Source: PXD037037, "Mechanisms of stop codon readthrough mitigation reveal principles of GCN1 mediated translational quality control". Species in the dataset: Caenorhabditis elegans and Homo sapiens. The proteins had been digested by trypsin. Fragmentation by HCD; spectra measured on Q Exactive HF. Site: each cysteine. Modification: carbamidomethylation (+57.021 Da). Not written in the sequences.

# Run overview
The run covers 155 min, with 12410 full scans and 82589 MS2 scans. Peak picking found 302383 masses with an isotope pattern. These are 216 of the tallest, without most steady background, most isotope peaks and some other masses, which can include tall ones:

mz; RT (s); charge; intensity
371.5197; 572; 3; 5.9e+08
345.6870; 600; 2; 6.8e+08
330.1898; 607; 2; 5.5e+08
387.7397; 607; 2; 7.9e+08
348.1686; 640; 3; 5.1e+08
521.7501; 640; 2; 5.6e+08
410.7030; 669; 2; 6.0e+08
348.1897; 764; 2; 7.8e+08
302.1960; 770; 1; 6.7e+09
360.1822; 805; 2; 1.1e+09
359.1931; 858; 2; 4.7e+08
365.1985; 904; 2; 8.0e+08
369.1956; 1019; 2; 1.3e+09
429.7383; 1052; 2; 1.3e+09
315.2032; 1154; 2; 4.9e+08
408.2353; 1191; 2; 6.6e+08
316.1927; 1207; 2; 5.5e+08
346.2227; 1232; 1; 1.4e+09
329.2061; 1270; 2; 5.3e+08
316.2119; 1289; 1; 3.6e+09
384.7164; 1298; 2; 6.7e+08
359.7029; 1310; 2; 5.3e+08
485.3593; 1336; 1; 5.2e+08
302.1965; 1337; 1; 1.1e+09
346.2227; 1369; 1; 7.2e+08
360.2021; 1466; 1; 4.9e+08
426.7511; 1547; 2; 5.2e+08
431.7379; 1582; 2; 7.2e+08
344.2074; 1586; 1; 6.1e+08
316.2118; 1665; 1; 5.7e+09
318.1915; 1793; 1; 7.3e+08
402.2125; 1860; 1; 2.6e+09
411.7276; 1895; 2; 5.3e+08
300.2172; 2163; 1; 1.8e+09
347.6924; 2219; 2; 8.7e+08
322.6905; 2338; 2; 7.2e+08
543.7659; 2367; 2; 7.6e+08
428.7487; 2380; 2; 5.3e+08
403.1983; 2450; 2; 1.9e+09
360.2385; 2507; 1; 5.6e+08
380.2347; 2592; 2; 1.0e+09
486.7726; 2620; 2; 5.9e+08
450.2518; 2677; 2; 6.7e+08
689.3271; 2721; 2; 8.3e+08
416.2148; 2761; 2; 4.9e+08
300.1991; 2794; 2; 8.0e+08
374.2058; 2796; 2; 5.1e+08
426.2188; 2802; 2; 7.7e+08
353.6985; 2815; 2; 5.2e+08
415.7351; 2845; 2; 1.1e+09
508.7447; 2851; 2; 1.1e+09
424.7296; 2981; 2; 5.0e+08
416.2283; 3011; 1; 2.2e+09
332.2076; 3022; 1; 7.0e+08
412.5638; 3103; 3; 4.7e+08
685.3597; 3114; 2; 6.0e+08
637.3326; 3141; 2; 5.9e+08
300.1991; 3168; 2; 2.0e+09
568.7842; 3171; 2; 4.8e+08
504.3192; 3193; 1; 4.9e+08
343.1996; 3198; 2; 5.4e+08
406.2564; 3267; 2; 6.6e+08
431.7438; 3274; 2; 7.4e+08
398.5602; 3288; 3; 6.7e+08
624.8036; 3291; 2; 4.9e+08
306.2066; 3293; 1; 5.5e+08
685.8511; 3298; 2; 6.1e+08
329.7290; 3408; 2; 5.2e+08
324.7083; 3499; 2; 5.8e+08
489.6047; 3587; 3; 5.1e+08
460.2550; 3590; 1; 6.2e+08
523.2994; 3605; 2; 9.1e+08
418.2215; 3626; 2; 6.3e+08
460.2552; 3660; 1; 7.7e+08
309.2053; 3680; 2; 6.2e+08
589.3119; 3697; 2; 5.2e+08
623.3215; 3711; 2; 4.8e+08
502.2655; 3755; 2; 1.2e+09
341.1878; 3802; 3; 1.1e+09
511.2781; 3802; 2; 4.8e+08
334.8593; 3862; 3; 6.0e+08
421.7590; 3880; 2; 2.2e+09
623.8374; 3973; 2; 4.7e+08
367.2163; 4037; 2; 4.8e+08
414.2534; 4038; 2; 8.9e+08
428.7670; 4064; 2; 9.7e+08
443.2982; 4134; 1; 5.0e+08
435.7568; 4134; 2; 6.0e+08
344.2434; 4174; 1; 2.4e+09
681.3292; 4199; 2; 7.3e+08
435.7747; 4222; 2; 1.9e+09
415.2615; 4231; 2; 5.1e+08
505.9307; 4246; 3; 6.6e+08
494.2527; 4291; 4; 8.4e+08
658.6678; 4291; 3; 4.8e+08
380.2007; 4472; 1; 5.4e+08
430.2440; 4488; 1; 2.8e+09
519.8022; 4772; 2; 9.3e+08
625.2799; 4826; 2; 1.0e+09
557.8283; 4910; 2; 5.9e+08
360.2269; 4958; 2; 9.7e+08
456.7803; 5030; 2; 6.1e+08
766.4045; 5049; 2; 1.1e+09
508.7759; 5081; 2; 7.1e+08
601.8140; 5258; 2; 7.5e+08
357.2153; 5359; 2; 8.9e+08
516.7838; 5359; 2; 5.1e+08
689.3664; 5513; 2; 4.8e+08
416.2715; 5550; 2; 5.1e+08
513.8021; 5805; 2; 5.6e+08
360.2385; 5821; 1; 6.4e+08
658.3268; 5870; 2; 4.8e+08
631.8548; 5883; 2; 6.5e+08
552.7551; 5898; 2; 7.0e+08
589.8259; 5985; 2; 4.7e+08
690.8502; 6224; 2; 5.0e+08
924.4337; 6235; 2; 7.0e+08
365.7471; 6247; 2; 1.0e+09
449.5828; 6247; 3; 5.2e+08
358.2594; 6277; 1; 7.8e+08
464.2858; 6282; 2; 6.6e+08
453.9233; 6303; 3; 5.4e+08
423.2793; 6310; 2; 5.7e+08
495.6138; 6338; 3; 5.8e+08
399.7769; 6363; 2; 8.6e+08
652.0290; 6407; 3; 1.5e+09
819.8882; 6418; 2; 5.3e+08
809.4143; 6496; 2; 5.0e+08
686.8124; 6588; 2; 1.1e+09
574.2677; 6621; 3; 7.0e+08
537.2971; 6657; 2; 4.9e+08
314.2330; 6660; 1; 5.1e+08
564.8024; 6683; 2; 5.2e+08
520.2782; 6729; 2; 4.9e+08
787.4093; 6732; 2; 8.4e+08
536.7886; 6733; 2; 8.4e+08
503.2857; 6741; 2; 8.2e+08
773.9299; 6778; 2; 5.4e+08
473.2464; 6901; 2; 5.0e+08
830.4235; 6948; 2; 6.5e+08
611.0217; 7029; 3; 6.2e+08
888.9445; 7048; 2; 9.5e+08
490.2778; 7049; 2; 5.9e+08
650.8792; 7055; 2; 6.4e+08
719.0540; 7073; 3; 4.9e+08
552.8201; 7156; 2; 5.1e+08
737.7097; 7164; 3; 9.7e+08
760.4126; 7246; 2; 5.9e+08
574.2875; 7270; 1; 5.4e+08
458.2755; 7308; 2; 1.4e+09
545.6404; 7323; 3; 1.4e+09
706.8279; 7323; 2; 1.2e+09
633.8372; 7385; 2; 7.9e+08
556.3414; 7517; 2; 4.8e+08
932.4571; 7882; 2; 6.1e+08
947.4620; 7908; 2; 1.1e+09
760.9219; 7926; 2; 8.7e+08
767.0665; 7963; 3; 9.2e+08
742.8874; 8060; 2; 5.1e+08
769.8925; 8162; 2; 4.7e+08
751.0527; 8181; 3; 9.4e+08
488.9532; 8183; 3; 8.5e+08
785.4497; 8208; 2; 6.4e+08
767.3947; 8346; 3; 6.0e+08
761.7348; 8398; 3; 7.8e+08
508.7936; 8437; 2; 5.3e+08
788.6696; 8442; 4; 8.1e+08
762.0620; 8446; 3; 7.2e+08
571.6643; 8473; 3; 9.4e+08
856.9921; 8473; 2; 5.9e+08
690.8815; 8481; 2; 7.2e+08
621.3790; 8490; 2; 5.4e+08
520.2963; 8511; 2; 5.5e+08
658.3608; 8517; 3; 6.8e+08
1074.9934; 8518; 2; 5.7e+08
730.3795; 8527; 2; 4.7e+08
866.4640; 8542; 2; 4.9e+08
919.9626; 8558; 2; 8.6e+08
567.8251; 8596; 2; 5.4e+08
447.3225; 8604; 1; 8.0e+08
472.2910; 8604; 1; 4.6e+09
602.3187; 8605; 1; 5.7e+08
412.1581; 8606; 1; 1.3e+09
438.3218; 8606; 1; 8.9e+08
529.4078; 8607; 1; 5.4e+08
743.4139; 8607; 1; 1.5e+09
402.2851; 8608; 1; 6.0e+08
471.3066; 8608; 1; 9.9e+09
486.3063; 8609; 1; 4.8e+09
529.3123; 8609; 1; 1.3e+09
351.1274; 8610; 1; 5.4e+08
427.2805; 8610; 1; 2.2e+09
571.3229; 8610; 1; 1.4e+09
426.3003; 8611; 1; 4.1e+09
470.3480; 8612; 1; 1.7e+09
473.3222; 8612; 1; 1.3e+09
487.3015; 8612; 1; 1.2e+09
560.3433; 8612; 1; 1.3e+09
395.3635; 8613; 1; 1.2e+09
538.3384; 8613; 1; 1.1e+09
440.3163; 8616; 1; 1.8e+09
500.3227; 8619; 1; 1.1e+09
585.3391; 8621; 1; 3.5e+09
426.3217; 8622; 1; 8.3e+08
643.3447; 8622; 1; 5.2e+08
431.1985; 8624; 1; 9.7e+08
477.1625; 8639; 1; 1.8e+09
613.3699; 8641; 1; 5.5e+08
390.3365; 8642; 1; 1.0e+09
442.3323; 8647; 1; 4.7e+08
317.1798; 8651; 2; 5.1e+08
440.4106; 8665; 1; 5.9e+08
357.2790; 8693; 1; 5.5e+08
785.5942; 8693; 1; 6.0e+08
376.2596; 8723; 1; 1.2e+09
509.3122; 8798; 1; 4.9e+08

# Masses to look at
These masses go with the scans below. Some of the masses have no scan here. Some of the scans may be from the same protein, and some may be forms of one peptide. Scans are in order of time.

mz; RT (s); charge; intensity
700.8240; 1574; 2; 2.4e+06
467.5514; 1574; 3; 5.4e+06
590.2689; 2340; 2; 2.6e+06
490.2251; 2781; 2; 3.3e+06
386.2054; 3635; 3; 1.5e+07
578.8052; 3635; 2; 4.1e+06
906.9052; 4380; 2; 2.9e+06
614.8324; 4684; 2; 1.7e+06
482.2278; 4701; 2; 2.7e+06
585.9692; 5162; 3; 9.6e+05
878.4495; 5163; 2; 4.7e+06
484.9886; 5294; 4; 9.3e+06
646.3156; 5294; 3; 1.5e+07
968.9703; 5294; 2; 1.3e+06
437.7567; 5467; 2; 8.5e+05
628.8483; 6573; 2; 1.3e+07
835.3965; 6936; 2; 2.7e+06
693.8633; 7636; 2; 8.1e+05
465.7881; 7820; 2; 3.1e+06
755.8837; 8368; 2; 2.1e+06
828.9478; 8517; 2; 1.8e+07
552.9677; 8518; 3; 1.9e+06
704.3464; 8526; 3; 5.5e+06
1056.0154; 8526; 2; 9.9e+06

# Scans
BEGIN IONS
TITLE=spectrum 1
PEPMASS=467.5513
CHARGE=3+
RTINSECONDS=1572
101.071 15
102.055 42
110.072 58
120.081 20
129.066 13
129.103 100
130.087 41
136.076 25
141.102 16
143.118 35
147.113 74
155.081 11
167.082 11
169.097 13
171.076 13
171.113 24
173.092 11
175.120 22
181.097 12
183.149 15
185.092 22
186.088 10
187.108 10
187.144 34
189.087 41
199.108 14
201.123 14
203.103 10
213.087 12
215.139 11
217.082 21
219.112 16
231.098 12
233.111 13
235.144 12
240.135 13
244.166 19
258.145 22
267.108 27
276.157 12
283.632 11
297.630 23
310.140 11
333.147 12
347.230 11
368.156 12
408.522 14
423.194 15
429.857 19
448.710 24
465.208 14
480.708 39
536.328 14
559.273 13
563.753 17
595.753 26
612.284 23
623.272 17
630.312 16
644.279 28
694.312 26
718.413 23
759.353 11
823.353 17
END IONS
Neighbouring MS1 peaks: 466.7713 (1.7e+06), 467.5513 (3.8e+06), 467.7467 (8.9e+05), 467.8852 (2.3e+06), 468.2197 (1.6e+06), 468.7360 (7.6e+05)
Match: LPTEHEAAEM[+15.9949]EK
Chance of being right: 0.99
Not ruled out: nothing close
Explained peaks: 147.113 y1; 276.157 y2; 423.194 y3; 623.272 y5; 694.312 y6; 823.353 y7; 480.708 y8++; 595.753 y10++; 644.279 y11++; 429.857 y11+++; 129.103 y1-H2O; 130.087 y1-NH3; 258.145 y2-H2O; 559.273 y5-CH4SO; 630.312 y6-CH4SO; 759.353 y7-CH4SO; 448.710 y8-CH4SO++; 563.753 y10-CH4SO++; 612.284 y11-CH4SO++; 183.149 a2; 368.156 internal-TEH; 465.208 internal-PTEH; 102.055 immonium E; 110.072 immonium H

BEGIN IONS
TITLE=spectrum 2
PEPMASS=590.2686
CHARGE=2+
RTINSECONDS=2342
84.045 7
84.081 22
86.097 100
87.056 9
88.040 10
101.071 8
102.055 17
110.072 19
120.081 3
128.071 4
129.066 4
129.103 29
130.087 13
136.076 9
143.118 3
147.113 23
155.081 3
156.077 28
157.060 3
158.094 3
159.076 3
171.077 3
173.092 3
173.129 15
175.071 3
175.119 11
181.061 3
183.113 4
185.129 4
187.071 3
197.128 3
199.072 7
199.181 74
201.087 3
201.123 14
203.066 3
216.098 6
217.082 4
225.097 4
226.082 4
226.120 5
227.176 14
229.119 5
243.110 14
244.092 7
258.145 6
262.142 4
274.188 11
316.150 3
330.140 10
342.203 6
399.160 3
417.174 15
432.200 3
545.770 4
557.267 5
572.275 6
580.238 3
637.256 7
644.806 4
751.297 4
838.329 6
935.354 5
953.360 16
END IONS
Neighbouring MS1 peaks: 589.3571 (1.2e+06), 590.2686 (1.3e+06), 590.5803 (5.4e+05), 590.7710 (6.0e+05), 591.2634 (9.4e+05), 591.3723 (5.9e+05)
Match: LIDSNGYSSSH
Chance of being right: 0.99
Not ruled out: nothing close
Explained peaks: 156.077 y1; 243.110 y2; 330.140 y3; 417.174 y4; 580.238 y5; 637.256 y6; 751.297 y7; 838.329 y8; 953.360 y9; 227.176 b2; 342.203 b3; 225.097 y2-H2O; 399.160 y4-H2O; 935.354 y9-H2O; 199.181 a2; 157.060 internal-SS-H2O; 175.071 internal-SS; 201.123 internal-ID-CO; 203.066 internal-DS; 229.119 internal-ID; 316.150 internal-IDS; 86.097 immonium L/I; 87.056 immonium N; 88.040 immonium D; 110.072 immonium H; 136.076 immonium Y

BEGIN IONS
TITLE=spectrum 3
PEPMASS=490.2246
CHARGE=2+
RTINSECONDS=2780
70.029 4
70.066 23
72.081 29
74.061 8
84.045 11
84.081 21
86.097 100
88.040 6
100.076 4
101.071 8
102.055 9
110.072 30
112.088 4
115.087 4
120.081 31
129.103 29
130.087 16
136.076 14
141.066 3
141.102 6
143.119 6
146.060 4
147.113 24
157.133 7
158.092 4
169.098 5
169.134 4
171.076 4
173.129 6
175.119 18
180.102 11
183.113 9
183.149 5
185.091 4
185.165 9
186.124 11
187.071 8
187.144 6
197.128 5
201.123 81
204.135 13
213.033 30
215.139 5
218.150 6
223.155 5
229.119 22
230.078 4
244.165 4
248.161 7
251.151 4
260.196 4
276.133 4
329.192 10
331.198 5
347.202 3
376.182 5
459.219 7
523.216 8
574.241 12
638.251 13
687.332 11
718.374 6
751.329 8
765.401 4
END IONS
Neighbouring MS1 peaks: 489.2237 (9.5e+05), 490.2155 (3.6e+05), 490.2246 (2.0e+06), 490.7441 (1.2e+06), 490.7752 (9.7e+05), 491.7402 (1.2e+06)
Match: DLIDM[+15.9949]GDGK
Chance of being right: 0.99
Not ruled out: nothing close
Explained peaks: 147.113 y1; 204.135 y2; 376.182 y4; 523.216 y5; 638.251 y6; 751.329 y7; 229.119 b2; 129.103 y1-H2O; 130.087 y1-NH3; 186.124 y2-H2O; 459.219 y5-CH4SO; 687.332 y7-CH4SO; 88.040 a1; 201.123 a2; 230.078 internal-GDG; 84.081 immonium K-NH3; 86.097 immonium L/I

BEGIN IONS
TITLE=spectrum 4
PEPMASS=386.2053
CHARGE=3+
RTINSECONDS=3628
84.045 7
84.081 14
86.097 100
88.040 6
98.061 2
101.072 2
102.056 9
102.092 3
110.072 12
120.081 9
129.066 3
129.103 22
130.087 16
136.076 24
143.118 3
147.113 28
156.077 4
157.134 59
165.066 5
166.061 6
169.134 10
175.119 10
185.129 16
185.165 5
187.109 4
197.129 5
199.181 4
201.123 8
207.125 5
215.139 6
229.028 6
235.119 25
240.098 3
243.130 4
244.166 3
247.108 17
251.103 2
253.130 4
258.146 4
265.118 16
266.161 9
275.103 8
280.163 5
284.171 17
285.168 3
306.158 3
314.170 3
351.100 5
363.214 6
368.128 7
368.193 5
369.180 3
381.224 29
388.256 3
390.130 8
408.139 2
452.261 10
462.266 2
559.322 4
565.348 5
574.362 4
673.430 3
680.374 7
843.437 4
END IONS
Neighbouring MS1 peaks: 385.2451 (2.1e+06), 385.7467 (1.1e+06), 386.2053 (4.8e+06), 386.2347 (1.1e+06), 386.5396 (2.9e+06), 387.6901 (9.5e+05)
Match: AIEYDLAPHK
Chance of being right: 0.99
Not ruled out: nothing close
Explained peaks: 147.113 y1; 284.171 y2; 381.224 y3; 452.261 y4; 565.348 y5; 680.374 y6; 843.437 y7; 185.129 b2; 314.170 b3; 129.103 y1-H2O; 130.087 y1-NH3; 266.161 y2-H2O; 363.214 y3-H2O; 157.134 a2; 207.125 internal-PH-CO; 235.119 internal-PH; 306.158 internal-APH; 390.130 internal-EYD-H2O; 408.139 internal-EYD; 84.045 immonium E-H2O; 84.081 immonium K-NH3; 86.097 immonium L/I; 88.040 immonium D; 102.056 immonium E; 110.072 immonium H; 136.076 immonium Y

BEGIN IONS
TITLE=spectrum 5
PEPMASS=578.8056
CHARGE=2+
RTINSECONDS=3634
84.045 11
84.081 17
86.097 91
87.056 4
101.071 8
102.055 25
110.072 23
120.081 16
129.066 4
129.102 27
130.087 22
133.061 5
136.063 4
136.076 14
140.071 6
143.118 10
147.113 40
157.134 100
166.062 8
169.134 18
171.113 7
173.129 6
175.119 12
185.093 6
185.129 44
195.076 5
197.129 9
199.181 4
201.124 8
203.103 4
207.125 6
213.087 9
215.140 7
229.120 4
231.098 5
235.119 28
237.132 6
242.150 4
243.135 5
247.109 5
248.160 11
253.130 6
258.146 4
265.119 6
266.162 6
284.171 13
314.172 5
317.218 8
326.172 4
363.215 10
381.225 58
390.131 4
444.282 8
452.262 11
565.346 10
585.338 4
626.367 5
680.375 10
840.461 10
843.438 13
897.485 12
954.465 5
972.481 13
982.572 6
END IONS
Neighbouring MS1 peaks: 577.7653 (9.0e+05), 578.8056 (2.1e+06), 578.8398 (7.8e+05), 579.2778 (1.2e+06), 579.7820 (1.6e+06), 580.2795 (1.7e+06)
Same neutral mass as scan 4, at another charge and at about the same time. The peaks in common include that scan's b3, y1, y2, y3, y4, y5, y6 and y7.
Match: AIEYDLAPHK
Chance of being right: 0.99
Not ruled out: nothing close
Explained peaks: 147.113 y1; 284.171 y2; 381.225 y3; 452.262 y4; 565.346 y5; 680.375 y6; 843.438 y7; 972.481 y8; 185.129 b2; 314.172 b3; 129.102 y1-H2O; 130.087 y1-NH3; 266.162 y2-H2O; 363.215 y3-H2O; 954.465 y8-H2O; 157.134 a2; 201.124 internal-DL-CO; 207.125 internal-PH-CO; 215.140 internal-IE-CO; 229.120 internal-DL; 235.119 internal-PH; 243.135 internal-IE; 84.045 immonium E-H2O; 84.081 immonium K-NH3; 86.097 immonium L/I; 102.055 immonium E; 110.072 immonium H; 136.076 immonium Y

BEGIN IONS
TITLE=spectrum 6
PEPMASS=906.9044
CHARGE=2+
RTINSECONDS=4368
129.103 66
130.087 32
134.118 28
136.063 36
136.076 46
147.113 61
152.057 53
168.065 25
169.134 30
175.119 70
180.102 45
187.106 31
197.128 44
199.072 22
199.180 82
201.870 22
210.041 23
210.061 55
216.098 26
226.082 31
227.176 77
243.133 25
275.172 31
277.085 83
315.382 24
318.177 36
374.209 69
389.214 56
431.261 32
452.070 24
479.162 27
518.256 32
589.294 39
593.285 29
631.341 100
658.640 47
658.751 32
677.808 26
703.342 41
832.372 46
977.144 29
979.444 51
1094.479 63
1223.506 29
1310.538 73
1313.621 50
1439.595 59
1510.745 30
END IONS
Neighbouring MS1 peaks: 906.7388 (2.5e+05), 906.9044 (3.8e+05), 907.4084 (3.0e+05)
Match: ILM[+15.9949]ESEDFENAENQK
Chance of being right: 0.99
Not ruled out: nothing close
Explained peaks: 147.113 y1; 275.172 y2; 389.214 y3; 518.256 y4; 589.294 y5; 703.342 y6; 832.372 y7; 979.444 y8; 1094.479 y9; 1223.506 y10; 1310.538 y11; 1439.595 y12; 227.176 b2; 374.209 b3; 129.103 y1-H2O; 130.087 y1-NH3; 199.180 a2; 277.085 internal-M[+15.9949]E

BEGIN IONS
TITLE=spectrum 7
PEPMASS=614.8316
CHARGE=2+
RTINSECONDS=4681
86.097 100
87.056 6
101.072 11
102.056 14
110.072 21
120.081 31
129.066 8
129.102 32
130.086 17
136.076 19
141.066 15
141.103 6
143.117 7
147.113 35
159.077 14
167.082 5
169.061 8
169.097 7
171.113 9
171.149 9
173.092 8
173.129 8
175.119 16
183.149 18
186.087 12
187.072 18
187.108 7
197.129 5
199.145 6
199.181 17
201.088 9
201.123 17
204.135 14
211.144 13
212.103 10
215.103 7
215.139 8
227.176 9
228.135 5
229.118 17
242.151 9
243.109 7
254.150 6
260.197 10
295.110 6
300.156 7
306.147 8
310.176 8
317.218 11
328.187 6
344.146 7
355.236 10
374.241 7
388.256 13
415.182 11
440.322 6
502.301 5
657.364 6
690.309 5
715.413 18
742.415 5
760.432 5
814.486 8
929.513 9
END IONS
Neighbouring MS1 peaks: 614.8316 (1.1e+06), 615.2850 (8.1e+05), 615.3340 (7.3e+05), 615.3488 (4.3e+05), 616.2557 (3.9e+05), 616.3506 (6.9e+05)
Match: ADLDVVNQNIK
Chance of being right: 0.99
Not ruled out: nothing close
Explained peaks: 147.113 y1; 260.197 y2; 374.241 y3; 502.301 y4; 715.413 y6; 814.486 y7; 929.513 y8; 187.072 b2; 300.156 b3; 415.182 b4; 129.102 y1-H2O; 130.086 y1-NH3; 169.061 b2-H2O; 159.077 a2; 328.187 internal-LDV; 344.146 internal-DLD; 86.097 immonium L/I; 87.056 immonium N; 101.072 immonium Q

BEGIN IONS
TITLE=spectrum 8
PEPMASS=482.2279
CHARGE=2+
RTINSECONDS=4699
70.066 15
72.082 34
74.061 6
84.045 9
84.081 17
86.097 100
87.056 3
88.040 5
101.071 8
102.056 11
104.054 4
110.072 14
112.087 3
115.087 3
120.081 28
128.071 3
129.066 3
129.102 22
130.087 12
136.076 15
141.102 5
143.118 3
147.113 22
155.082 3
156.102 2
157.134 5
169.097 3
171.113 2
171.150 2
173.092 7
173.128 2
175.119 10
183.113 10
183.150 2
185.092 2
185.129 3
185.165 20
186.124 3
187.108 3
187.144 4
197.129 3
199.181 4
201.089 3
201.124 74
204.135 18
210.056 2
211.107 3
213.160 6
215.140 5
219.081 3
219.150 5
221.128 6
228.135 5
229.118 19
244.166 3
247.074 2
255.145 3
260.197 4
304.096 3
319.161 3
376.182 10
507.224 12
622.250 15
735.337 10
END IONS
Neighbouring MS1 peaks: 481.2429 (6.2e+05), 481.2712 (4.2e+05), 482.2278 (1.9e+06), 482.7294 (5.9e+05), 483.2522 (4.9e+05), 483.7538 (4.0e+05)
Against scan 3, the neutral mass is about 15.99 Da lighter. The peaks in common include scan 3's b2, y1, y2 and y4. Shifted by that mass: that scan's y5 to 507.224, y6 to 622.250, y7 to 735.337.
Match: DLIDMGDGK
Chance of being right: 0.99
Not ruled out: nothing close
Explained peaks: 147.113 y1; 204.135 y2; 319.161 y3; 376.182 y4; 507.224 y5; 622.250 y6; 735.337 y7; 229.118 b2; 129.102 y1-H2O; 130.087 y1-NH3; 186.124 y2-H2O; 187.108 y2-NH3; 211.107 b2-H2O; 88.040 a1; 201.124 a2; 219.081 internal-DM-CO; 247.074 internal-DM; 304.096 internal-DMG; 84.081 immonium K-NH3; 86.097 immonium L/I; 104.054 immonium M

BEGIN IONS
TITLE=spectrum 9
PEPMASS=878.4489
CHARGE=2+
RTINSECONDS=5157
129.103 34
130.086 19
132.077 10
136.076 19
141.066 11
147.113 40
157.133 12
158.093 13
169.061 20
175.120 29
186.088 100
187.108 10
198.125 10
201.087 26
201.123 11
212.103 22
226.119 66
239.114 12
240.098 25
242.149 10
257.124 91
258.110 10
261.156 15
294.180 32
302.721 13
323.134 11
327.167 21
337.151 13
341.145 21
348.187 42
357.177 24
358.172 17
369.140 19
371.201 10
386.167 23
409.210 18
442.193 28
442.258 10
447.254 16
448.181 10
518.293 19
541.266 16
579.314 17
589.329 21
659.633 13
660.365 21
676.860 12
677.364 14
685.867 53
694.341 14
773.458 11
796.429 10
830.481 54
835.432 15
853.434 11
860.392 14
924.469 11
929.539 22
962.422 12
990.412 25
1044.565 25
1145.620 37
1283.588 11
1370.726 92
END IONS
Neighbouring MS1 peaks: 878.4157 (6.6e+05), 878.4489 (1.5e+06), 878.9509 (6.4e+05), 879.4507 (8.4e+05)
Match: ANAEPQTDVGLAAAVSNK
Chance of being right: 0.99
Not ruled out: nothing close
Explained peaks: 147.113 y1; 261.156 y2; 348.187 y3; 447.254 y4; 518.293 y5; 589.329 y6; 660.365 y7; 773.458 y8; 830.481 y9; 929.539 y10; 1044.565 y11; 1145.620 y12; 1370.726 y14; 685.867 y14++; 186.088 b2; 257.124 b3; 386.167 b4; 129.103 y1-H2O; 130.086 y1-NH3; 676.860 y14-H2O++; 677.364 y14-NH3++; 169.061 b2-NH3; 239.114 b3-H2O; 240.098 b3-NH3; 369.140 b4-NH3; 158.093 a2; 358.172 a4; 187.108 internal-VS; 198.125 internal-PQ-CO; 201.087 internal-AE; 226.119 internal-PQ; 242.149 internal-GLA; 327.167 internal-PQT; 442.193 internal-PQTD

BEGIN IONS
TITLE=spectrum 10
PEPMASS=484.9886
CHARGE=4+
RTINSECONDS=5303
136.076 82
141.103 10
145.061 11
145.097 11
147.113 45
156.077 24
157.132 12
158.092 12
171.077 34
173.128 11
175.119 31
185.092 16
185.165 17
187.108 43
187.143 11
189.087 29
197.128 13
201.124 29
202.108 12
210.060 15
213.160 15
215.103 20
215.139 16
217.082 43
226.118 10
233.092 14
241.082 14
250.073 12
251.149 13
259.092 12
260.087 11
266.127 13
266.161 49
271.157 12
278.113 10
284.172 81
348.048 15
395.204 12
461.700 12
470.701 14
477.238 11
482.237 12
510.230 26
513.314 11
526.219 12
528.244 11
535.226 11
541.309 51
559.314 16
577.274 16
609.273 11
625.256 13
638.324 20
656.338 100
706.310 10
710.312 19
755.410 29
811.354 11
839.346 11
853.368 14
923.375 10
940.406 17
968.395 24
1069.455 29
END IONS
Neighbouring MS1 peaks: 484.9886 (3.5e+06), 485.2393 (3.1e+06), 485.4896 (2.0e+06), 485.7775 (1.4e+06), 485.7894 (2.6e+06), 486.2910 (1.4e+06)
Match: TDEVHQTEELVDGSIHK
Chance of being right: 0.99
Not ruled out: nothing close
Explained peaks: 147.113 y1; 284.172 y2; 541.309 y5; 271.157 y5++; 656.338 y6; 755.410 y7; 217.082 b2; 710.312 b6; 811.354 b7; 940.406 b8; 470.701 b8++; 1069.455 b9; 535.226 b9++; 266.161 y2-H2O; 638.324 y6-H2O; 923.375 b8-NH3; 461.700 b8-H2O++; 526.219 b9-H2O++; 189.087 a2; 145.061 internal-GS; 173.128 internal-SI-CO; 185.165 internal-LV-CO; 187.108 internal-VD-CO; 201.124 internal-SI; 213.160 internal-LV; 215.103 internal-VD; 241.082 internal-EE-H2O; 251.149 internal-IH; 259.092 internal-EE; 260.087 internal-DGS; 266.127 internal-HQ; 395.204 internal-GSIH

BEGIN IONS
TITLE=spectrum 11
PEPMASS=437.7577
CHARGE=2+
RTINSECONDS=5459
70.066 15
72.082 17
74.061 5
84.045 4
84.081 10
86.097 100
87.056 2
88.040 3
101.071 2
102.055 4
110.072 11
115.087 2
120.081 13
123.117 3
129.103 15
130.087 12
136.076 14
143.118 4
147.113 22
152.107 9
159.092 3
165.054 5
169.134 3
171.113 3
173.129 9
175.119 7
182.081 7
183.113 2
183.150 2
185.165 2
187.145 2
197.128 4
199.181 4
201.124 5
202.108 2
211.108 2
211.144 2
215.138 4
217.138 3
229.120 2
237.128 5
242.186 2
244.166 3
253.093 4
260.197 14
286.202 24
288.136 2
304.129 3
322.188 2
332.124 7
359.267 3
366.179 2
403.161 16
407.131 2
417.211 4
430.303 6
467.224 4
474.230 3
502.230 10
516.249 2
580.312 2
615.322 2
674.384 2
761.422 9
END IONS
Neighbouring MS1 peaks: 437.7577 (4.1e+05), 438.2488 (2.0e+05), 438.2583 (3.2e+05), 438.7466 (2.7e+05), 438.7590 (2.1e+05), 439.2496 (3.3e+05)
Match: SLDWIIK
Chance of being right: 0.35
Not ruled out: VTWDLIK - 0.25
The evidence is split between these peptides.
Explained peaks under the best match: 147.113 y1; 260.197 y2; 674.384 y5; 201.124 b2; 502.230 b4; 129.103 y1-H2O; 130.087 y1-NH3; 242.186 y2-H2O; 183.113 b2-H2O; 173.129 a2; 84.081 immonium K-NH3; 86.097 immonium L/I; 88.040 immonium D; 159.092 immonium W

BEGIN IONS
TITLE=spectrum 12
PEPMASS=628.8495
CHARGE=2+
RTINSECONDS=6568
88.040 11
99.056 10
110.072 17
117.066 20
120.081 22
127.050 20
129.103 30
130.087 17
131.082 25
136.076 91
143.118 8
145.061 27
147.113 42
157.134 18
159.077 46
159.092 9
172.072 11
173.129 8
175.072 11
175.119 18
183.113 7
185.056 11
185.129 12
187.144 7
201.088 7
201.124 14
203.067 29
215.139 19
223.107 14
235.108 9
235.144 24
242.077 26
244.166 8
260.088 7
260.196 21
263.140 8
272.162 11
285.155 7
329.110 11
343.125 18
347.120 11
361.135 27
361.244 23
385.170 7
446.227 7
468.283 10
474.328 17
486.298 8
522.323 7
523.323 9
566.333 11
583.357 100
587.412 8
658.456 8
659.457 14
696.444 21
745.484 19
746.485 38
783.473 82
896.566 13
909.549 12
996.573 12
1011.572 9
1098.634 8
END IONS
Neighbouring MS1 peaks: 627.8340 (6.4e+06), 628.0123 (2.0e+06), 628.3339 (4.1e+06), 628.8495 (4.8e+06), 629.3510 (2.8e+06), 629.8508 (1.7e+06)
Match: SASDISLPPLTR
Chance of being right: 0.99
Not ruled out: nothing close
Explained peaks: 175.119 y1; 486.298 y4; 583.357 y5; 696.444 y6; 783.473 y7; 896.566 y8; 1011.572 y9; 1098.634 y10; 159.077 b2; 361.135 b4; 566.333 y5-NH3; 343.125 b4-H2O; 131.082 a2; 88.040 immonium D
Looks chimeric with: GSDSYSAILTIK (2+, m/z 627.83): 145.061 b2; 147.113 y1; 260.088 b3; 260.196 y2; 347.120 b4; 361.244 y3; 474.328 y4; 587.412 y5; 745.484 y7

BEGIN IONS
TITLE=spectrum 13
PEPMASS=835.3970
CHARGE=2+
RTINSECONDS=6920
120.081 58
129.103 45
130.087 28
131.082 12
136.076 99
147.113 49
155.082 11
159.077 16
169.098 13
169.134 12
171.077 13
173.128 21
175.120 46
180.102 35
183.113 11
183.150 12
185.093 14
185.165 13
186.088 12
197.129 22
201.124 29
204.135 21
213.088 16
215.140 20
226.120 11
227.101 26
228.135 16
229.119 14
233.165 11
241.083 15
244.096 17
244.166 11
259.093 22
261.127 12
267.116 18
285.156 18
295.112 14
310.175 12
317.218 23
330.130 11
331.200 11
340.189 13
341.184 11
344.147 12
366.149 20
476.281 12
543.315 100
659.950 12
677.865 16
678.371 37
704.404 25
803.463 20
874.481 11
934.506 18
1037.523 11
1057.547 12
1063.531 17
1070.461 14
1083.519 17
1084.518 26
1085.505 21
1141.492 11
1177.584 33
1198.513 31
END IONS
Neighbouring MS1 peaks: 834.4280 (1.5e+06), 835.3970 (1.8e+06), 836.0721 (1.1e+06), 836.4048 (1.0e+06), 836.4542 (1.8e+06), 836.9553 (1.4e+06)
Match: EEAYNEMVEVTSIR
Chance of being right: 0.99
Not ruled out: nothing close
Explained peaks: 175.120 y1; 476.281 y4; 704.404 y6; 803.463 y7; 934.506 y8; 1063.531 y9; 1177.584 y10; 259.093 b2; 330.130 b3; 241.083 b2-H2O; 136.076 immonium Y

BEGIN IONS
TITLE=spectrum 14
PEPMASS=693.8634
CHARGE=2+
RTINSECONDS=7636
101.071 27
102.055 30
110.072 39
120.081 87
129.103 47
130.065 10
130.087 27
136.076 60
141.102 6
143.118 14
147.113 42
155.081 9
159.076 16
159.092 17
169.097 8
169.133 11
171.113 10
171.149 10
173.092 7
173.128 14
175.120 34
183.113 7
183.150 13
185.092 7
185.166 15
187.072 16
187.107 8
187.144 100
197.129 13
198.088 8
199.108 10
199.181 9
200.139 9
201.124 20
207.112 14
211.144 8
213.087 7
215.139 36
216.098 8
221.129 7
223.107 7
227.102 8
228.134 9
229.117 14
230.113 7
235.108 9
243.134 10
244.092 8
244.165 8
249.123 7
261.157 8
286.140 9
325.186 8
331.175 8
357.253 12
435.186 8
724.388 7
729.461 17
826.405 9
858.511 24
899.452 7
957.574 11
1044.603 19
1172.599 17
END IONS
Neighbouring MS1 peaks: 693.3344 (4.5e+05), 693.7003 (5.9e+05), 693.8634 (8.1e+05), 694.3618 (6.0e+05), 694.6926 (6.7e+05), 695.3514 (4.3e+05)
Match: TIGEYVSTEFLK
Chance of being right: 0.90
Not ruled out: nothing close
Explained peaks: 147.113 y1; 724.388 y6; 1172.599 y10; 215.139 b2; 129.103 y1-H2O; 130.087 y1-NH3; 197.129 b2-H2O; 187.144 a2; 244.165 a3; 102.055 immonium E; 120.081 immonium F; 136.076 immonium Y

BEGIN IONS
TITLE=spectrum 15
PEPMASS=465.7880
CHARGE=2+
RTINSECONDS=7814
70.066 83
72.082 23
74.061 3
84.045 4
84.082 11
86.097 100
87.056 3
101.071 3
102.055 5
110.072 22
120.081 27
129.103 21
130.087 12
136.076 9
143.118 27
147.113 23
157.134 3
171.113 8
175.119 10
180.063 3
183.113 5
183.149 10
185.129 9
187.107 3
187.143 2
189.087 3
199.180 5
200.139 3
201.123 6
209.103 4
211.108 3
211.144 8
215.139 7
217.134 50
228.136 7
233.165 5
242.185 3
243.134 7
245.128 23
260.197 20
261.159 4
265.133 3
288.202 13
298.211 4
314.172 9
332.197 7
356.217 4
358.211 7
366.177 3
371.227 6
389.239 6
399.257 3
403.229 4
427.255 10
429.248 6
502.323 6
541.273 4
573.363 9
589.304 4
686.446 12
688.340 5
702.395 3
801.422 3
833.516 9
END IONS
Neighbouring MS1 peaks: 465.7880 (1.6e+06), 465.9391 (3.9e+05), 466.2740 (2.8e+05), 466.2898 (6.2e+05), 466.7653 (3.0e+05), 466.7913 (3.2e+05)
Match: PFLALELK
Chance of being right: 0.99
Not ruled out: nothing close
Explained peaks: 147.113 y1; 260.197 y2; 389.239 y3; 502.323 y4; 573.363 y5; 686.446 y6; 833.516 y7; 245.128 b2; 358.211 b3; 429.248 b4; 129.103 y1-H2O; 130.087 y1-NH3; 242.185 y2-H2O; 371.227 y3-H2O; 217.134 a2; 157.134 internal-LA-CO; 185.129 internal-LA; 215.139 internal-LE-CO; 233.165 internal-FL-CO; 243.134 internal-LE; 261.159 internal-FL; 298.211 internal-LAL; 314.172 internal-ALE; 332.197 internal-FLA; 356.217 internal-LEL; 427.255 internal-LALE; 70.066 immonium P; 84.045 immonium E-H2O; 84.082 immonium K-NH3; 86.097 immonium L/I; 102.055 immonium E; 120.081 immonium F

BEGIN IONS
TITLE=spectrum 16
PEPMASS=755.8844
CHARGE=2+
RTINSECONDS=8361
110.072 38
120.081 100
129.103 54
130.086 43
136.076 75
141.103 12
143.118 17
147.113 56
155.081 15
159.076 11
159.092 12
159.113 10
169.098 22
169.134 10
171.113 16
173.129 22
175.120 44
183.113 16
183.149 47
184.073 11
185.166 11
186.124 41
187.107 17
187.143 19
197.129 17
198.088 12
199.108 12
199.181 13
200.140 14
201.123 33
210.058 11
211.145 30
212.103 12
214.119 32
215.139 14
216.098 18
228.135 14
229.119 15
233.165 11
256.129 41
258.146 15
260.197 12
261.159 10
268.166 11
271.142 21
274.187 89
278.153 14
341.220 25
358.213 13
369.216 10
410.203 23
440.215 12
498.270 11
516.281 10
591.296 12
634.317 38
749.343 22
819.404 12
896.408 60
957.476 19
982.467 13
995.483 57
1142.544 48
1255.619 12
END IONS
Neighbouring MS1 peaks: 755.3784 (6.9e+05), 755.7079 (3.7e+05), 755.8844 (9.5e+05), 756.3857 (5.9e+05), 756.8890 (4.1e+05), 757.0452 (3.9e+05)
Match: TGPLFVFDSASDVR
Chance of being right: 0.99
Not ruled out: nothing close
Explained peaks: 175.120 y1; 274.187 y2; 634.317 y6; 749.343 y7; 896.408 y8; 995.483 y9; 1142.544 y10; 1255.619 y11; 159.076 b2; 256.129 b3; 369.216 b4; 516.281 b5; 498.270 b5-H2O; 228.135 a3; 341.220 a4; 268.166 internal-GPL; 358.213 internal-PLF; 120.081 immonium F

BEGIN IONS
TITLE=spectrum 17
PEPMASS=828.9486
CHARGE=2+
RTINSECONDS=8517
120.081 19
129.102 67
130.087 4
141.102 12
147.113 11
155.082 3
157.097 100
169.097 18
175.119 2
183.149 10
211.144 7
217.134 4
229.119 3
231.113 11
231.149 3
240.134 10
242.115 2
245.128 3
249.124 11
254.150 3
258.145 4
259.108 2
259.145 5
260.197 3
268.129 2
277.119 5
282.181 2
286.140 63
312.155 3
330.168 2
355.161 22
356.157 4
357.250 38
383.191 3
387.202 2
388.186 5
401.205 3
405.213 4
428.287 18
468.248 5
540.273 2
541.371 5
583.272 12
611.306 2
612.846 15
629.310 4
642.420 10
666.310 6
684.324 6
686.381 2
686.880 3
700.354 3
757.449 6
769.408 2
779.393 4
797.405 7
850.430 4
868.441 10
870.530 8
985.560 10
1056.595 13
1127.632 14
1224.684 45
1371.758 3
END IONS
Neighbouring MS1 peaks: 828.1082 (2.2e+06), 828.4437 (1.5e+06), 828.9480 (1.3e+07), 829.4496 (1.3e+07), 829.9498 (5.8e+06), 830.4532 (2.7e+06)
Match: GVEFPAADLDTLAPIK
Chance of being right: 0.99
Not ruled out: nothing close
Explained peaks: 147.113 y1; 260.197 y2; 357.250 y3; 428.287 y4; 541.371 y5; 642.420 y6; 757.449 y7; 870.530 y8; 985.560 y9; 1056.595 y10; 1127.632 y11; 1224.684 y12; 612.846 y12++; 1371.758 y13; 686.381 y13++; 157.097 b2; 286.140 b3; 130.087 y1-NH3; 268.129 b3-H2O; 129.102 a2; 258.145 a3; 141.102 internal-PA-CO; 169.097 internal-PA; 183.149 internal-PI-CO; 211.144 internal-PI; 217.134 internal-FP-CO; 229.119 internal-VE; 240.134 internal-PAA; 245.128 internal-FP; 249.124 internal-EF-CO; 259.108 internal-EF-H2O; 277.119 internal-EF; 282.181 internal-LAP; 312.155 internal-LDT-H2O; 330.168 internal-LDT; 355.161 internal-PAAD; 387.202 internal-FPAA; 401.205 internal-DTLA; 468.248 internal-PAADL; 583.272 internal-PAADLD; 120.081 immonium F; 686.880 y13++ isotope

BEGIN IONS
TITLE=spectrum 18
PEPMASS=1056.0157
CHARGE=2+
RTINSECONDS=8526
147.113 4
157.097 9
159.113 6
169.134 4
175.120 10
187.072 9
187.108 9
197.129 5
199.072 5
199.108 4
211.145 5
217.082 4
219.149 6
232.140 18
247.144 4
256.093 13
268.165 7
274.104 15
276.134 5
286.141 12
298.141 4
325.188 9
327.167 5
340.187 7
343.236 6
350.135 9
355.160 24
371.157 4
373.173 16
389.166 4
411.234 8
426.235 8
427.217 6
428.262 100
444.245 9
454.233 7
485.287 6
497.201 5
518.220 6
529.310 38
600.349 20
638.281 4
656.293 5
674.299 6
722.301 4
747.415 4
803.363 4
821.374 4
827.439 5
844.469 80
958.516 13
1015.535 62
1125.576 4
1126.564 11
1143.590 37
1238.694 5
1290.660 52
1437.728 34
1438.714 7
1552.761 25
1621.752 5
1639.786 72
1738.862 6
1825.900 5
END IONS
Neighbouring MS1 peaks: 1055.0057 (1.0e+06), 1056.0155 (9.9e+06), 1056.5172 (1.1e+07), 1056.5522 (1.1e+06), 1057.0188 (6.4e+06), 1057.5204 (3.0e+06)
Match: VGESVSDFFQGNPFATPVGR
Chance of being right: 0.99
Not ruled out: nothing close
Explained peaks: 175.120 y1; 232.140 y2; 428.262 y4; 529.310 y5; 600.349 y6; 747.415 y7; 844.469 y8; 958.516 y9; 1015.535 y10; 1143.590 y11; 1290.660 y12; 1437.728 y13; 1552.761 y14; 1639.786 y15; 1738.862 y16; 1825.900 y17; 157.097 b2; 286.141 b3; 373.173 b4; 674.299 b7; 821.374 b8; 411.234 y4-NH3; 827.439 y8-NH3; 1125.576 y11-H2O; 1126.564 y11-NH3; 355.160 b4-H2O; 454.233 b5-H2O; 656.293 b7-H2O; 803.363 b8-H2O; 159.113 internal-SV-CO; 169.134 internal-PV-CO; 187.072 internal-GE; 187.108 internal-SV; 197.129 internal-PV; 199.072 internal-ES-H2O; 199.108 internal-TP; 217.082 internal-ES; 256.093 internal-GES-H2O; 274.104 internal-GES; 276.134 internal-FQ; 350.135 internal-SDF; 389.166 internal-SVSD; 497.201 internal-SDFF

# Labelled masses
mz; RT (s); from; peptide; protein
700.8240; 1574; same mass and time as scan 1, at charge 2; LPTEHEAAEM[+15.9949]EK; tmyb-1
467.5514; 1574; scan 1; LPTEHEAAEM[+15.9949]EK; tmyb-1
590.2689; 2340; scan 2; LIDSNGYSSSH; srr-4
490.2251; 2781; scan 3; DLIDM[+15.9949]GDGK; tmyb-1
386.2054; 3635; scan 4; AIEYDLAPHK; Uncharacterized protein (Q9XU45)
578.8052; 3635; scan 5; AIEYDLAPHK; Uncharacterized protein (Q9XU45)
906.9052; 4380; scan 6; ILM[+15.9949]ESEDFENAENQK; srr-4
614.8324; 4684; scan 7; ADLDVVNQNIK; tmyb-1
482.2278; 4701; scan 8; DLIDMGDGK; tmyb-1
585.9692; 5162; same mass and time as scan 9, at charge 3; ANAEPQTDVGLAAAVSNK; tmyb-1
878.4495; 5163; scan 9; ANAEPQTDVGLAAAVSNK; tmyb-1
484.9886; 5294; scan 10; TDEVHQTEELVDGSIHK; srr-4
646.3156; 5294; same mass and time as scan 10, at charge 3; TDEVHQTEELVDGSIHK; srr-4
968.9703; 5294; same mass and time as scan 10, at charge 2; TDEVHQTEELVDGSIHK; srr-4
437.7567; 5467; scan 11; SLDWIIK (only a guess); -
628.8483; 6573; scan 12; SASDISLPPLTR; Uncharacterized protein (Q9XU45)
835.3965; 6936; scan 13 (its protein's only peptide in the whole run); EEAYNEMVEVTSIR; dhs-1 (rests on one peptide)
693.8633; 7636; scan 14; TIGEYVSTEFLK; spat-3
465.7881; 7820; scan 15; PFLALELK; F46B6.12
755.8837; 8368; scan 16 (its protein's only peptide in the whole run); TGPLFVFDSASDVR; C47E8.4 (rests on one peptide)
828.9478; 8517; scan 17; GVEFPAADLDTLAPIK; tmyb-1
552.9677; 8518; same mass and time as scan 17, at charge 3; GVEFPAADLDTLAPIK; tmyb-1
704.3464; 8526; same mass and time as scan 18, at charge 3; VGESVSDFFQGNPFATPVGR; tmyb-1
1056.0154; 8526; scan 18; VGESVSDFFQGNPFATPVGR; tmyb-1

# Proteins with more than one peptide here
- Scans 1, 3, 7, 8, 9, 17 and 18: 6 peptides of TOM1-like protein 2 (tmyb-1, Q95QX5). These scans cover residues 22-41, 176-191, 256-266, 350-358 and 389-418 of its 437 residues.
- Scans 2, 6 and 10: 3 peptides of Serpentine Receptor, class R (srr-4, O44618). These scans cover residues 3-19, 327-341 and 393-403 of its 403 residues.
- Scans 4, 5 and 12: 2 peptides of Uncharacterized protein (B0379.1, Q9XU45). These scans cover residues 89-98 and 128-139 of its 212 residues.